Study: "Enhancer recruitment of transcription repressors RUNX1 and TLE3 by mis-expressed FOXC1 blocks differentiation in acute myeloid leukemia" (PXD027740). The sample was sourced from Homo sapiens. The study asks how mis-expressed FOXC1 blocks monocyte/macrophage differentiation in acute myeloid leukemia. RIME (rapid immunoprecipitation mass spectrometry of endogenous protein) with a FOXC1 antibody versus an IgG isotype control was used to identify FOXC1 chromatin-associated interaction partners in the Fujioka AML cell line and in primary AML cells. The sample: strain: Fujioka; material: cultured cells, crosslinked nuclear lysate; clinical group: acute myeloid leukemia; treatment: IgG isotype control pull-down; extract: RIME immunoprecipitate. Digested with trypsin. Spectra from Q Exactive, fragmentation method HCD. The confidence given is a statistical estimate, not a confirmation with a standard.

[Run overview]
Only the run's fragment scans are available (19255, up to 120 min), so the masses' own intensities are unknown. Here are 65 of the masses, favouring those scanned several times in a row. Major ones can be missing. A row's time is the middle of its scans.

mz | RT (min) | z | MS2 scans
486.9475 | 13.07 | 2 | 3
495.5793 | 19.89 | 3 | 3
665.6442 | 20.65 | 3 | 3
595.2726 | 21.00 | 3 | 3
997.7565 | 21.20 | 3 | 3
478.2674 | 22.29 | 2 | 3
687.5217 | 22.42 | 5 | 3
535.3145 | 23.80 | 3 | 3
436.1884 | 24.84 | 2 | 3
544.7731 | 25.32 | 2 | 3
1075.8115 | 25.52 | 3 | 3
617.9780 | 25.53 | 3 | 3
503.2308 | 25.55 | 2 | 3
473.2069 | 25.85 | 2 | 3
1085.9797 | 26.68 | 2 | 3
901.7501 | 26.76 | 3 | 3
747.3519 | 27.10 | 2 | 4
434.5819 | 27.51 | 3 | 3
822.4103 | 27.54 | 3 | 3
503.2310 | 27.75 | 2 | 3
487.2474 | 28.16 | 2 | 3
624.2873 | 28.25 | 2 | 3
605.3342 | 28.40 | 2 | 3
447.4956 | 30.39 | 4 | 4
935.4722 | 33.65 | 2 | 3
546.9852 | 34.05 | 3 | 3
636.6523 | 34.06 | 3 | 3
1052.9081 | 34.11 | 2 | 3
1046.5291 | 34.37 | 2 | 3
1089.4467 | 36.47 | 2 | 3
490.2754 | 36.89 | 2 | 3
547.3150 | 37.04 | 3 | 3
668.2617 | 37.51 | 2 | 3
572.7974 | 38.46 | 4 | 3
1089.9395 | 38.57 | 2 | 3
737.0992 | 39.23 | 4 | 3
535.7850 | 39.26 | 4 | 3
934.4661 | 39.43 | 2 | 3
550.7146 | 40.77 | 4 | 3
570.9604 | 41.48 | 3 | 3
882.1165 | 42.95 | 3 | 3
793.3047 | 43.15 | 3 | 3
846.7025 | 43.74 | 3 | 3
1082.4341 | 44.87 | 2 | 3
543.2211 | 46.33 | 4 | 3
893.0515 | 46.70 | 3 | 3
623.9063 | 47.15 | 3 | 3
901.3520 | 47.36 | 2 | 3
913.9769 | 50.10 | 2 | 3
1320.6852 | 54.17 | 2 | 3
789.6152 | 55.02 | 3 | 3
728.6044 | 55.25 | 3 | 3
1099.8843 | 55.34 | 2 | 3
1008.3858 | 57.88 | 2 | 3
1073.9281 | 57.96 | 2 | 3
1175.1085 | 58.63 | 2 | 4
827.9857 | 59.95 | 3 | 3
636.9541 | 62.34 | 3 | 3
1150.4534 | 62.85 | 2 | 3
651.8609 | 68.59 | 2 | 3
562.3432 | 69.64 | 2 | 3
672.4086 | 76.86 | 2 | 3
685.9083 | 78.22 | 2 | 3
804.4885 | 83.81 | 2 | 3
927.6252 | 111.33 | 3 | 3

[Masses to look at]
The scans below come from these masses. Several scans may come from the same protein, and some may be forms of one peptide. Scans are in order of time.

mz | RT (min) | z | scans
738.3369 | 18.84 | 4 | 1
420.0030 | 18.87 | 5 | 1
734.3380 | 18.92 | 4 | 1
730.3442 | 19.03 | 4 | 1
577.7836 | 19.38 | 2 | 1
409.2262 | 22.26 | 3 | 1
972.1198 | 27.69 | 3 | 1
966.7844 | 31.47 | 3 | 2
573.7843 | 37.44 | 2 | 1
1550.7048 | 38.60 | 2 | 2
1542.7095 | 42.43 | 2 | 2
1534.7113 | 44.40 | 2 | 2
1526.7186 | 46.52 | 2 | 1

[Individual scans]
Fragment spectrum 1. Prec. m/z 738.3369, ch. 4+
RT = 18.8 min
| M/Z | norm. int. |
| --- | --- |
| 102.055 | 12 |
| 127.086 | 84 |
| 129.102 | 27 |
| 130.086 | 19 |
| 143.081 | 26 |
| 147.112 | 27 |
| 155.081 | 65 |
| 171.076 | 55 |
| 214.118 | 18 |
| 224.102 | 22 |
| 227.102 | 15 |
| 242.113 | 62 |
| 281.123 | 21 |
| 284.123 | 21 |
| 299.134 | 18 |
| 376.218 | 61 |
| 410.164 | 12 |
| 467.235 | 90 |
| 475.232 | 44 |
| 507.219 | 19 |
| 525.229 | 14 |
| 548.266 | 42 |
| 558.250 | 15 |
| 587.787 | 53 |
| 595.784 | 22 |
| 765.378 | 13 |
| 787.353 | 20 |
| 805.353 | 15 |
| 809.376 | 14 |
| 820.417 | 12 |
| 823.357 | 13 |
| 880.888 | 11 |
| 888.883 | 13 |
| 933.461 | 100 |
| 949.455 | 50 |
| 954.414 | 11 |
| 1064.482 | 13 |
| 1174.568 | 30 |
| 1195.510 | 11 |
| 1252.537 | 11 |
Top hit: GPSGPQGP(+15.99)GGP(+15.99)P(+15.99)GP(+15.99)KGNSGEP(+15.99)GAP(+15.99)GSKGDTGAK
Probability: 15%
Other contenders: GPSGP(+15.99)QGP(+15.99)GGP(+15.99)P(+15.99)GPKGNSGEP(+15.99)GAP(+15.99)GSKGDTGAK (10%); GPSGP(+15.99)QGP(+15.99)GGPP(+15.99)GP(+15.99)KGNSGEP(+15.99)GAP(+15.99)GSKGDTGAK (10%)
The peaks do not settle the modification site.
Protein: Collagen alpha-1(I) chain (COL1A1, P02452), if the peptide is right
Peaks accounted for (first sequence):
- 147.112: y1
- 376.218: y4
- 548.266: y6
- 820.417: y9
- 933.461: y10
- 467.235: y10^2
- 1174.568: y13
- 587.787: y13^2
- 155.081: b2
- 242.113: b3
- 299.134: b4
- 888.883: b20^2
- 129.102: y1-18
- 130.086: y1-17
- 224.102: b3-18
- 281.123: b4-18
- 507.219: b6-17
- 787.353: b18-17^2
- 127.086: a2
- 214.118: a3
- 143.081: internal-GP(+15.99)-28
- 171.076: internal-GP(+15.99)
- 227.102: internal-P(+15.99)P(+15.99)
- 284.123: internal-GP(+15.99)P(+15.99)
- 558.250: internal-P(+15.99)GSKGD
- 102.055: imm(E)

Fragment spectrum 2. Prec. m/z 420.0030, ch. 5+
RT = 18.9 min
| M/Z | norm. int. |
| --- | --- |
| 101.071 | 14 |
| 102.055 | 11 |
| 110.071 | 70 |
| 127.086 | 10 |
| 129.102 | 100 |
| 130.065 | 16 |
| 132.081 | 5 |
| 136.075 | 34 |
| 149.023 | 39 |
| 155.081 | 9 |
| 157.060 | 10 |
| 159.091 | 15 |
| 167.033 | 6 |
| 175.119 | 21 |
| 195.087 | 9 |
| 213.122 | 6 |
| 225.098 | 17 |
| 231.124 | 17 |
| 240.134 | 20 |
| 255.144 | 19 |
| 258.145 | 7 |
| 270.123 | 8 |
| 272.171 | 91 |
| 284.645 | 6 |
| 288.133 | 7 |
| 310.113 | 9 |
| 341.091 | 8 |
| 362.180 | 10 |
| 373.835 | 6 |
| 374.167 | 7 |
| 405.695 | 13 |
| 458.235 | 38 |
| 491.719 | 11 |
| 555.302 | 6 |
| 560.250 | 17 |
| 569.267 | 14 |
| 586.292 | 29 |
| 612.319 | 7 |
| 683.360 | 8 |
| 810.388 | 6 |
Top hit: IKEWYEKHGN(+0.98)SHQGEPR
Probability: 95%
Protein: Keratin, type I cytoskeletal 10 (KRT10, P13645) (or a close relative), a common contaminant
Peaks accounted for:
- 175.119: y1
- 272.171: y2
- 458.235: y4
- 586.292: y5
- 362.180: y6^2
- 810.388: y7
- 405.695: y7^2
- 491.719: y9^2
- 560.250: y10^2
- 373.835: y10^3
- 255.144: y2-17
- 569.267: y5-17
- 284.645: y5-18^2
- 195.087: internal-HG
- 225.098: internal-SH
- 240.134: internal-KE-18
- 258.145: internal-KE
- 310.113: internal-HGN(+0.98)
- 101.071: imm(Q)
- 102.055: imm(E)
- 110.071: imm(H)
- 136.075: imm(Y)
- 159.091: imm(W)
- 374.167: y10^3 iso1

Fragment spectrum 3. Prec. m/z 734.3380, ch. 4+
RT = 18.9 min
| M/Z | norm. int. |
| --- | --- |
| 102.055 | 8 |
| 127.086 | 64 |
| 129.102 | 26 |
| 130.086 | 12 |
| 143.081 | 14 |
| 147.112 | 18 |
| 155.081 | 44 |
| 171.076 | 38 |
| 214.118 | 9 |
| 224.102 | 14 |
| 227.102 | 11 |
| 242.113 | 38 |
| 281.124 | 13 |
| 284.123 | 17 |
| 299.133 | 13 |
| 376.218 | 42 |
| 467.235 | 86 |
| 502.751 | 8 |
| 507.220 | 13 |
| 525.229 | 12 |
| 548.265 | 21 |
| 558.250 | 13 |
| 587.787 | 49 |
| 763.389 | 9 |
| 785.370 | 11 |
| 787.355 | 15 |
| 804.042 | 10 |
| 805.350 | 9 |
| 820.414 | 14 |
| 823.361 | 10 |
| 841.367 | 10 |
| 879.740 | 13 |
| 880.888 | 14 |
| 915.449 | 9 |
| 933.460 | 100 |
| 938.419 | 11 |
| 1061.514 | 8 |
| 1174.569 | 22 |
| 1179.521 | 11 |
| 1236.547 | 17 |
Top hit: GPSGPQGP(+15.99)GGP(+15.99)P(+15.99)GPKGNSGEP(+15.99)GAP(+15.99)GSKGDTGAK
Probability: 10%
Other contenders: GPSGPQGP(+15.99)GGPP(+15.99)GP(+15.99)KGNSGEP(+15.99)GAP(+15.99)GSKGDTGAK (10%); GPSGP(+15.99)QGP(+15.99)GGPP(+15.99)GPKGNSGEP(+15.99)GAP(+15.99)GSKGDTGAK (10%)
The peaks do not settle the modification site.
Protein: Collagen alpha-1(I) chain (COL1A1, P02452), if the peptide is right
Peaks accounted for (first sequence):
- 147.112: y1
- 376.218: y4
- 548.265: y6
- 763.389: y8
- 820.414: y9
- 933.460: y10
- 467.235: y10^2
- 502.751: y11^2
- 1061.514: y12
- 1174.569: y13
- 587.787: y13^2
- 785.370: y26^3
- 155.081: b2
- 242.113: b3
- 299.133: b4
- 880.888: b20^2
- 129.102: y1-18
- 130.086: y1-17
- 915.449: y10-18
- 224.102: b3-18
- 281.124: b4-18
- 507.220: b6-17
- 127.086: a2
- 214.118: a3
- 143.081: internal-GP(+15.99)-28
- 171.076: internal-GP(+15.99)
- 227.102: internal-P(+15.99)P(+15.99)
- 284.123: internal-GP(+15.99)P(+15.99)
- 558.250: internal-P(+15.99)GSKGD
- 102.055: imm(E)

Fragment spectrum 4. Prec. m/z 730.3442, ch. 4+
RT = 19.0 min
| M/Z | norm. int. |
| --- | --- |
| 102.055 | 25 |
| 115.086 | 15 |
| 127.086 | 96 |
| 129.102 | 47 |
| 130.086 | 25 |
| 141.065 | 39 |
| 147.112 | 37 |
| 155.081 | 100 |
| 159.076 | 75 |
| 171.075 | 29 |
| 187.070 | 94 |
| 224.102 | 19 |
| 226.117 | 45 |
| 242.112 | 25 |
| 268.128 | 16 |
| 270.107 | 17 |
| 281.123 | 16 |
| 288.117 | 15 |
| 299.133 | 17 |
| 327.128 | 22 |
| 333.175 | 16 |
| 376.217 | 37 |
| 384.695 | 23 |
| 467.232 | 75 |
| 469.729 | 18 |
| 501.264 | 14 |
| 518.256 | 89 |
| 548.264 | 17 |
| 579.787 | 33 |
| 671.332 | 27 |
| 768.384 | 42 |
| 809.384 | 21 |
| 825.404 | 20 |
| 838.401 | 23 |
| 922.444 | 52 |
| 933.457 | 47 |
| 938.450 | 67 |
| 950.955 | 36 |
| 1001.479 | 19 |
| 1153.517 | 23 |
Top hit: GPSGPQGP(+15.99)GGPP(+15.99)GP(+15.99)KGNSGEPGAP(+15.99)GSKGDTGAK
Probability: 20%
Other contenders: GPSGPQGP(+15.99)GGPP(+15.99)GPKGNSGEP(+15.99)GAP(+15.99)GSKGDTGAK (10%)
The peaks do not settle the modification site.
Protein: Collagen alpha-1(I) chain (COL1A1, P02452), if the peptide is right
Peaks accounted for (first sequence):
- 147.112: y1
- 376.217: y4
- 548.264: y6
- 933.457: y10
- 467.232: y10^2
- 579.787: y13^2
- 922.444: y20^2
- 950.955: y21^2
- 155.081: b2
- 242.112: b3
- 299.133: b4
- 129.102: y1-18
- 130.086: y1-17
- 224.102: b3-18
- 281.123: b4-18
- 127.086: a2
- 141.065: internal-TG-18
- 159.076: internal-TG
- 171.075: internal-GP(+15.99)
- 187.070: internal-GE
- 226.117: internal-PQ
- 268.128: internal-GPP(+15.99)
- 102.055: imm(E)

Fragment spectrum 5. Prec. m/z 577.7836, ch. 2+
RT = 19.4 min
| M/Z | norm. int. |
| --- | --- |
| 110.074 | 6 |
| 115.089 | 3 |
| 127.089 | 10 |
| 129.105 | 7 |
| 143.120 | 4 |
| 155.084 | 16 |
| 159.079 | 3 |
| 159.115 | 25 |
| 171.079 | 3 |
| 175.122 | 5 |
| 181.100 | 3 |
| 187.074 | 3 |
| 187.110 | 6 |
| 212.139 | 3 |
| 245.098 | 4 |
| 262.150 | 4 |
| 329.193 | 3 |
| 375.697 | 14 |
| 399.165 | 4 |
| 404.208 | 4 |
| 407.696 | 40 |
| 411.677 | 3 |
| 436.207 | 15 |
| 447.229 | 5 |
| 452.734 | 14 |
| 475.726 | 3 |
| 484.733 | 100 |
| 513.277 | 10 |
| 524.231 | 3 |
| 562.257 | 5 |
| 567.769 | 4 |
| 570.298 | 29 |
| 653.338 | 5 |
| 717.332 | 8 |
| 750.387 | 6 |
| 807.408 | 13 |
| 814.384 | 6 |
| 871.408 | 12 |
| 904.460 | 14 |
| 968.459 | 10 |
Top hit: SVPGPM(+15.99)GPSGPR
Probability: 98%
Protein: Collagen alpha-1(I) chain (COL1A1, P02452)
Peaks accounted for:
- 329.193: y3
- 513.277: y5
- 570.298: y6
- 717.332: y7
- 814.384: y8
- 407.696: y8^2
- 871.408: y9
- 436.207: y9^2
- 968.459: y10
- 484.733: y10^2
- 653.338: y7-64
- 750.387: y8-64
- 375.697: y8-64^2
- 807.408: y9-64
- 404.208: y9-64^2
- 904.460: y10-64
- 452.734: y10-64^2
- 475.726: y10-18^2

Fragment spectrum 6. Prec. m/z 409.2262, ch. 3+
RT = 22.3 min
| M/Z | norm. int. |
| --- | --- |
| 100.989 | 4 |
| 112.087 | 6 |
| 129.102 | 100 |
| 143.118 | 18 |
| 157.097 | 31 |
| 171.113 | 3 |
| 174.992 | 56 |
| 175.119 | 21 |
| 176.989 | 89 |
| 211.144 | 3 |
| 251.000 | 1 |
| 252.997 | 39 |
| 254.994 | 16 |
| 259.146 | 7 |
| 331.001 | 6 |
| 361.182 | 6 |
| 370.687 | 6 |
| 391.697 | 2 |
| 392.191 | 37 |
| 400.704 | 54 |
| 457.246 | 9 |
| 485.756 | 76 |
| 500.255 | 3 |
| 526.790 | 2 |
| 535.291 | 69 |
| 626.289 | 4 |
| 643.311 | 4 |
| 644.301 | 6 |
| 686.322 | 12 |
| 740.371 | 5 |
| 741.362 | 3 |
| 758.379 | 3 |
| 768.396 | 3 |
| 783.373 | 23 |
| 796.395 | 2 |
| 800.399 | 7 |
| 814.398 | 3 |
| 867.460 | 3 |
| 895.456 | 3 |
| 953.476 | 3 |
Top hit: GVVGLPGQ(+0.98)RGER
Probability: 98%
Protein: Collagen alpha-1(I) chain (COL1A1, P02452)
Peaks accounted for:
- 175.119: y1
- 361.182: y3
- 259.146: y4^2
- 800.399: y7
- 400.704: y7^2
- 457.246: y8^2
- 485.756: y9^2
- 535.291: y10^2
- 157.097: b2
- 500.255: y4-17
- 686.322: y6-17
- 783.373: y7-17
- 391.697: y7-18^2
- 392.191: y7-17^2
- 953.476: y9-17
- 129.102: a2
- 143.118: internal-GL-28
- 171.113: internal-GL
- 211.144: internal-LP
- 626.289: internal-PGQ(+0.98)RGE
- 112.087: imm(R-17)

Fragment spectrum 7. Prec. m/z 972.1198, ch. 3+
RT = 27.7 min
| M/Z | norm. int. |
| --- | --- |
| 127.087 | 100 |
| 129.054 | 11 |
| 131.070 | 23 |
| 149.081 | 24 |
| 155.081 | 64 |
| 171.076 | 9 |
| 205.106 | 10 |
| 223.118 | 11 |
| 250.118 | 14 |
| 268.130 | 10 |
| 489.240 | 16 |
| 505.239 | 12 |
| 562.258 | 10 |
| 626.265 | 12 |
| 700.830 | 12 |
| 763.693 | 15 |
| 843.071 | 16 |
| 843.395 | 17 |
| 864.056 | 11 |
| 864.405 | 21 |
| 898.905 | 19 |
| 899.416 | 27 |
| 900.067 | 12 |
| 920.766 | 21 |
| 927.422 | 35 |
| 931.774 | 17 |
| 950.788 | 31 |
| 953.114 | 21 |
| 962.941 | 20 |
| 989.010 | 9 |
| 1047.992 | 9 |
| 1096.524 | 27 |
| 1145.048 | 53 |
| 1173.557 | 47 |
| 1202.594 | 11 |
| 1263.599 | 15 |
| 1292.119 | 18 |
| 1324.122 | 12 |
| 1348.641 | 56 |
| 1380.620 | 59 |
Top hit: GPP(+15.99)GPM(+15.99)GPPGLAGPP(+15.99)GESGREGAPGAEGSP(+15.99)GR
Probability: 20%
Other contenders: GPP(+15.99)GP(+15.99)MGPPGLAGPP(+15.99)GESGREGAPGAEGSP(+15.99)GR (15%)
The peaks do not settle the modification site.
Protein: Collagen alpha-1(I) chain (COL1A1, P02452), if the peptide is right
Peaks accounted for (first sequence):
- 489.240: y5
- 843.395: y9
- 700.830: y15^2
- 898.905: y19^2
- 927.422: y20^2
- 962.941: y21^2
- 1047.992: y23^2
- 1096.524: y24^2
- 1145.048: y25^2
- 1173.557: y26^2
- 1324.122: y29^2
- 953.114: y31^3
- 155.081: b2
- 268.130: b3
- 626.265: b7
- 1292.119: y29-64^2
- 250.118: b3-18
- 505.239: b6-64
- 562.258: b7-64
- 899.416: b20-17^2
- 127.087: a2
- 950.788: parent-64^3
- 171.076: internal-P(+15.99)G

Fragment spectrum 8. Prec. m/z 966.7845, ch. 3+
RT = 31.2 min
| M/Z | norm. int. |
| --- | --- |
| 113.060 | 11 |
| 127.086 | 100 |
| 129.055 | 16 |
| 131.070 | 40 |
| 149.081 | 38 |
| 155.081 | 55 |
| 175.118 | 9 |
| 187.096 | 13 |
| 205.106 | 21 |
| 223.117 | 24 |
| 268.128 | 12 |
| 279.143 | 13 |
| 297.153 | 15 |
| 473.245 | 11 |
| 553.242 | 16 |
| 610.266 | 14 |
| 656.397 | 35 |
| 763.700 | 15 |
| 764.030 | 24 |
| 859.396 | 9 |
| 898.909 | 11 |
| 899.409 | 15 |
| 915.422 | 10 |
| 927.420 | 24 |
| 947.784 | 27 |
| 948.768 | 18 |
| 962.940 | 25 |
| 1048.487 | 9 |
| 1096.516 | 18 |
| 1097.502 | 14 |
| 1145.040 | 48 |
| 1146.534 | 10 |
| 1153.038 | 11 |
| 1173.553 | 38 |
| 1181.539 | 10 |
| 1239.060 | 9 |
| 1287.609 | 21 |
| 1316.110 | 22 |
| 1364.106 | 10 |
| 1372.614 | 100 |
Top hit: GPP(+15.99)GPMGPPGLAGPP(+15.99)GESGREGAP(+15.99)GAEGSPGR
Probability: 25%
Other contenders: GPP(+15.99)GPMGPPGLAGPPGESGREGAP(+15.99)GAEGSP(+15.99)GR (10%)
The peaks do not settle the modification site.
Protein: Collagen alpha-1(I) chain (COL1A1, P02452), if the peptide is right
Peaks accounted for (first sequence):
- 175.118: y1
- 473.245: y5
- 898.909: y19^2
- 927.420: y20^2
- 962.940: y21^2
- 1096.516: y24^2
- 1145.040: y25^2
- 1173.553: y26^2
- 1287.609: y28^2
- 1316.110: y29^2
- 915.422: y30^3
- 155.081: b2
- 268.128: b3
- 553.242: b6
- 610.266: b7
- 127.086: a2
- 899.409: y19^2 iso1

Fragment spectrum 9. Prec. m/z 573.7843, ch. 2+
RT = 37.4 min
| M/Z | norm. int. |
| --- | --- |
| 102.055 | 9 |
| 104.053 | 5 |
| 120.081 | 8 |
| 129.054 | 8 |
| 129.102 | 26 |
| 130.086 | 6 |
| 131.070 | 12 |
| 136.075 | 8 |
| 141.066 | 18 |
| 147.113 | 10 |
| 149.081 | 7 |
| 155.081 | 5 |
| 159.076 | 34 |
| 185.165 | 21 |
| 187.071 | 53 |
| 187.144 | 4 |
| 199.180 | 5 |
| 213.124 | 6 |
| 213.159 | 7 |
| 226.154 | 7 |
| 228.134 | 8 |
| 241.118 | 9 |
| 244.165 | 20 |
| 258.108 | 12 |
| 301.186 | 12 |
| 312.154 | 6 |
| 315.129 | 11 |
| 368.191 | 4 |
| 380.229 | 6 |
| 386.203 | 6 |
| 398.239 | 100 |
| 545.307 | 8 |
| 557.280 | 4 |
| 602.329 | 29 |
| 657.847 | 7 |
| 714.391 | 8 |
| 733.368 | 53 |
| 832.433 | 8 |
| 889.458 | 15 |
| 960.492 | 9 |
Top hit: GQ(+0.98)AGVMGFPGPK
Probability: 98%
Protein: Collagen alpha-1(I) chain (COL1A1, P02452)
Peaks accounted for:
- 147.113: y1
- 244.165: y2
- 301.186: y3
- 398.239: y4
- 545.307: y5
- 602.329: y6
- 733.368: y7
- 832.433: y8
- 889.458: y9
- 960.492: y10
- 187.071: b2
- 258.108: b3
- 315.129: b4
- 129.102: y1-18
- 130.086: y1-17
- 226.154: y2-18
- 380.229: y4-18
- 159.076: a2
- 155.081: internal-PG
- 228.134: internal-AGV
- 104.053: imm(M)
- 120.081: imm(F)

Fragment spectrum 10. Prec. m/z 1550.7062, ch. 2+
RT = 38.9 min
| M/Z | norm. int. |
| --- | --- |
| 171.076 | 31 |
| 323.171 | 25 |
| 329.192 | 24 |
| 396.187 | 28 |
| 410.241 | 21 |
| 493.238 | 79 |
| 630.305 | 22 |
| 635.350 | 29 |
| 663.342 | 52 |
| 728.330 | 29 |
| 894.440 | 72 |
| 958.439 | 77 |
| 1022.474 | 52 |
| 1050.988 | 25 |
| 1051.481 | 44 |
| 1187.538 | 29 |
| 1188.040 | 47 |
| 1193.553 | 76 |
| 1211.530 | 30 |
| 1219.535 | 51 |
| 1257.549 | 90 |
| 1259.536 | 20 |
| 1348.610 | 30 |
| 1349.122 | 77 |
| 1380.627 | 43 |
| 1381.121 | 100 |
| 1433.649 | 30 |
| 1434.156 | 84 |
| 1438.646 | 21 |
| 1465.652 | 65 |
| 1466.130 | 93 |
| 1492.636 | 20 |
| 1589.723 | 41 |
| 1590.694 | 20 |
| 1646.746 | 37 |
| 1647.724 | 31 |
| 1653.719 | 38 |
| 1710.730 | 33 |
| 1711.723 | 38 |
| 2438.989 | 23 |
Top hit: GLP(+15.99)GPPGAP(+15.99)GPQGFQGPP(+15.99)GEP(+15.99)GEP(+15.99)GASGPM(+15.99)GPR
Probability: 20%
Other contenders: GLP(+15.99)GPPGAP(+15.99)GPQGFQGPP(+15.99)GEP(+15.99)GEP(+15.99)GASGP(+15.99)MGPR (15%)
The peaks do not settle the modification site.
Protein: Collagen alpha-1(I) chain (COL1A1, P02452), if the peptide is right
Peaks accounted for (first sequence):
- 329.192: y3
- 630.305: y6
- 958.439: y10
- 1257.549: y13
- 1653.719: y17
- 1710.730: y18
- 1219.535: y25^2
- 1380.627: y29^2
- 1465.652: y31^2
- 663.342: b8
- 894.440: y10-64
- 1193.553: y13-64
- 1589.723: y17-64
- 1646.746: y18-64
- 1187.538: y25-64^2
- 1348.610: y29-64^2
- 1433.649: y31-64^2
- 323.171: b4-18
- 635.350: a8
- 396.187: internal-P(+15.99)GPQ
- 493.238: internal-P(+15.99)GPPGA
- 1188.040: y25-64^2 iso1
- 1349.122: y29-64^2 iso1
- 1381.121: y29^2 iso1
- 1434.156: y31-64^2 iso1
- 1711.723: y18 iso1

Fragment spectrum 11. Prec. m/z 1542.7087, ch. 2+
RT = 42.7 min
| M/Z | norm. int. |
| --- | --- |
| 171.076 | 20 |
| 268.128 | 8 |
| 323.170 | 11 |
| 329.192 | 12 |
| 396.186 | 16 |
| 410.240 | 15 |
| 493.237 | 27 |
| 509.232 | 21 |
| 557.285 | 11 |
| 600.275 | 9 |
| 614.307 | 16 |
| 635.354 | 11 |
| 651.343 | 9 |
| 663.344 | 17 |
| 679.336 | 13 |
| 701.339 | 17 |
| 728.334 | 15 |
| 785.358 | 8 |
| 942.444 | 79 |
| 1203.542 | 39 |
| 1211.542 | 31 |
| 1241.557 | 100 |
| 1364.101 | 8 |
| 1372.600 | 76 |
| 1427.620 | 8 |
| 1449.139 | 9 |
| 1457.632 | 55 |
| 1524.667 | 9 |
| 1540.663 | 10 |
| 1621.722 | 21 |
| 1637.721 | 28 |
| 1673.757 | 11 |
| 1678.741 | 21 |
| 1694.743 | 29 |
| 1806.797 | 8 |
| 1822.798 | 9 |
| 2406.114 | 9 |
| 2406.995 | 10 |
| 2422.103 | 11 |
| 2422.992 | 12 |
Top hit: GLP(+15.99)GPPGAP(+15.99)GPQGFQGPP(+15.99)GEP(+15.99)GEP(+15.99)GASGPMGPR
Probability: 20%
Other contenders: GLP(+15.99)GPP(+15.99)GAPGPQGFQGPP(+15.99)GEP(+15.99)GEP(+15.99)GASGPMGPR (10%); GLP(+15.99)GPP(+15.99)GAP(+15.99)GPQGFQGPPGEP(+15.99)GEP(+15.99)GASGPMGPR (5%)
The peaks do not settle the modification site.
Protein: Collagen alpha-1(I) chain (COL1A1, P02452), if the peptide is right
Peaks accounted for (first sequence):
- 329.192: y3
- 557.285: y5
- 614.307: y6
- 701.339: y7
- 942.444: y10
- 1241.557: y13
- 1427.620: y15
- 1540.663: y16
- 1637.721: y17
- 1694.743: y18
- 1822.798: y19
- 1211.542: y25^2
- 663.344: b8
- 1364.101: y29-17^2
- 1449.139: y31-17^2
- 323.170: b4-18
- 635.354: a8
- 171.076: internal-P(+15.99)G
- 268.128: internal-P(+15.99)GP
- 396.186: internal-P(+15.99)GPQ
- 493.237: internal-P(+15.99)GPPGA
- 600.275: internal-P(+15.99)GPQGF

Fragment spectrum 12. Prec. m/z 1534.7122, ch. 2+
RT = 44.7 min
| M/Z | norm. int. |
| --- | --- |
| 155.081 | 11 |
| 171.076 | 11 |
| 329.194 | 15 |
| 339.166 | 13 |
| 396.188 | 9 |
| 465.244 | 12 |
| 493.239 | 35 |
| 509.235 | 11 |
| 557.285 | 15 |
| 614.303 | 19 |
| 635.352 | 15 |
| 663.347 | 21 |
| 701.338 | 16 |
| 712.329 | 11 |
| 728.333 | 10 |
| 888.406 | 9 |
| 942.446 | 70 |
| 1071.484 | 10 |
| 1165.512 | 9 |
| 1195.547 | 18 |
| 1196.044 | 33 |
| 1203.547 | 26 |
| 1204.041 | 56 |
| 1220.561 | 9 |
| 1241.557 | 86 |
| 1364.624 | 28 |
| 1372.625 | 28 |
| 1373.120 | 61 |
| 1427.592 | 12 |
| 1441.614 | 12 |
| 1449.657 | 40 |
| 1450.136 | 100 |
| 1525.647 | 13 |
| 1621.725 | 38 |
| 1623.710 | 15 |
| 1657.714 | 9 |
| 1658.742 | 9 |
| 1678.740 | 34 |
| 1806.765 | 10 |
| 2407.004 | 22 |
Top hit: GLP(+15.99)GPPGAP(+15.99)GPQGFQGPPGEP(+15.99)GEP(+15.99)GASGPMGPR
Probability: 20%
Other contenders: GLPGPP(+15.99)GAP(+15.99)GPQGFQGPPGEP(+15.99)GEP(+15.99)GASGPMGPR (15%)
The peaks do not settle the modification site.
Protein: Collagen alpha-1(I) chain (COL1A1, P02452), if the peptide is right
Peaks accounted for (first sequence):
- 329.194: y3
- 557.285: y5
- 614.303: y6
- 701.338: y7
- 942.446: y10
- 1071.484: y11
- 1241.557: y13
- 1621.725: y17
- 1678.740: y18
- 1203.547: y25^2
- 1364.624: y29^2
- 1449.657: y31^2
- 663.347: b8
- 635.352: a8
- 155.081: internal-GP
- 171.076: internal-P(+15.99)G
- 339.166: internal-PGAP(+15.99)
- 396.188: internal-P(+15.99)GPQ
- 493.239: internal-P(+15.99)GPPGA
- 1204.041: y25^2 iso1

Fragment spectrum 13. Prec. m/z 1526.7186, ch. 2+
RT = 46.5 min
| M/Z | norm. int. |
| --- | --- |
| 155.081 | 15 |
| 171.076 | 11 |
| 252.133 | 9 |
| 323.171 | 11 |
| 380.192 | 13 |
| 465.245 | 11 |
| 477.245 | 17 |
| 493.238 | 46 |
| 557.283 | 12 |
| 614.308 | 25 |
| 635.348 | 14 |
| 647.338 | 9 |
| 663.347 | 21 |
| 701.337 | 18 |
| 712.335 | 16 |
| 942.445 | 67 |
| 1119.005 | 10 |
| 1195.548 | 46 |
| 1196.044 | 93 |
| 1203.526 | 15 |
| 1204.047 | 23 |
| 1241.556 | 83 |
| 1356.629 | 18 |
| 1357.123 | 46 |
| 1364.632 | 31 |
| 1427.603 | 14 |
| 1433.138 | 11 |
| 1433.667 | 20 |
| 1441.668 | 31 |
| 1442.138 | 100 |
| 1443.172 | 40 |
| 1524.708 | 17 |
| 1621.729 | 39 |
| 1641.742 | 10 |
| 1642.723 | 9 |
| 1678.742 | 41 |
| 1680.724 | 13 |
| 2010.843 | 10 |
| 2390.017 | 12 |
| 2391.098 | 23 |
Top hit: GLP(+15.99)GPPGAPGPQGFQGPPGEP(+15.99)GEP(+15.99)GASGPMGPR
Probability: 35%
Protein: Collagen alpha-1(I) chain (COL1A1, P02452), if the peptide is right
Peaks accounted for:
- 557.283: y5
- 614.308: y6
- 701.337: y7
- 942.445: y10
- 1241.556: y13
- 1427.603: y15
- 1621.729: y17
- 1678.742: y18
- 1195.548: y25^2
- 1356.629: y29^2
- 1441.668: y31^2
- 663.347: b8
- 1433.138: y31-17^2
- 323.171: b4-18
- 635.348: a8
- 155.081: internal-GP
- 171.076: internal-P(+15.99)G
- 252.133: internal-GPP
- 380.192: internal-PGPQ
- 477.245: internal-PPGAPG
- 493.238: internal-P(+15.99)GPPGA
- 1196.044: y25^2 iso1
- 1357.123: y29^2 iso1

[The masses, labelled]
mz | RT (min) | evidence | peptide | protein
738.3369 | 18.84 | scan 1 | GPSGPQGP(+15.99)GGP(+15.99)P(+15.99)GP(+15.99)KGNSGEP(+15.99)GAP(+15.99)GSKGDTGAK (only a guess) | COL1A1, if the peptide is right
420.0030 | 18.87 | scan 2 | IKEWYEKHGN(+0.98)SHQGEPR | KRT10 (or a close relative), a contaminant
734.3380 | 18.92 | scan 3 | GPSGPQGP(+15.99)GGP(+15.99)P(+15.99)GPKGNSGEP(+15.99)GAP(+15.99)GSKGDTGAK (only a guess) | COL1A1, if the peptide is right
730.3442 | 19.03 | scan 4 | GPSGPQGP(+15.99)GGPP(+15.99)GP(+15.99)KGNSGEPGAP(+15.99)GSKGDTGAK (only a guess) | COL1A1, if the peptide is right
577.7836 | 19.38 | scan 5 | SVPGPM(+15.99)GPSGPR | COL1A1
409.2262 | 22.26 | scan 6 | GVVGLPGQ(+0.98)RGER | COL1A1
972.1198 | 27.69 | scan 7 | GPP(+15.99)GPM(+15.99)GPPGLAGPP(+15.99)GESGREGAPGAEGSP(+15.99)GR (only a guess) | COL1A1, if the peptide is right
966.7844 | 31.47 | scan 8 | GPP(+15.99)GPMGPPGLAGPP(+15.99)GESGREGAP(+15.99)GAEGSPGR (only a guess) | COL1A1, if the peptide is right
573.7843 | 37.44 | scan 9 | GQ(+0.98)AGVMGFPGPK | COL1A1
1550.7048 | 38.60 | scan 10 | GLP(+15.99)GPPGAP(+15.99)GPQGFQGPP(+15.99)GEP(+15.99)GEP(+15.99)GASGPM(+15.99)GPR (only a guess) | COL1A1, if the peptide is right
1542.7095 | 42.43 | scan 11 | GLP(+15.99)GPPGAP(+15.99)GPQGFQGPP(+15.99)GEP(+15.99)GEP(+15.99)GASGPMGPR (only a guess) | COL1A1, if the peptide is right
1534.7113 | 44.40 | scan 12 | GLP(+15.99)GPPGAP(+15.99)GPQGFQGPPGEP(+15.99)GEP(+15.99)GASGPMGPR (only a guess) | COL1A1, if the peptide is right
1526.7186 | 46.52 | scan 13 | GLP(+15.99)GPPGAPGPQGFQGPPGEP(+15.99)GEP(+15.99)GASGPMGPR (only a guess) | COL1A1, if the peptide is right

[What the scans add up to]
- Scans 5, 6 and 9: 3 peptides of Collagen alpha-1(I) chain (COL1A1, P02452). These scans cover residues 176-187, 575-586 and 959-970 of its 1464 residues. Scans 1, 3, 4, 7, 8, 10, 11, 12 and 13 may belong here too.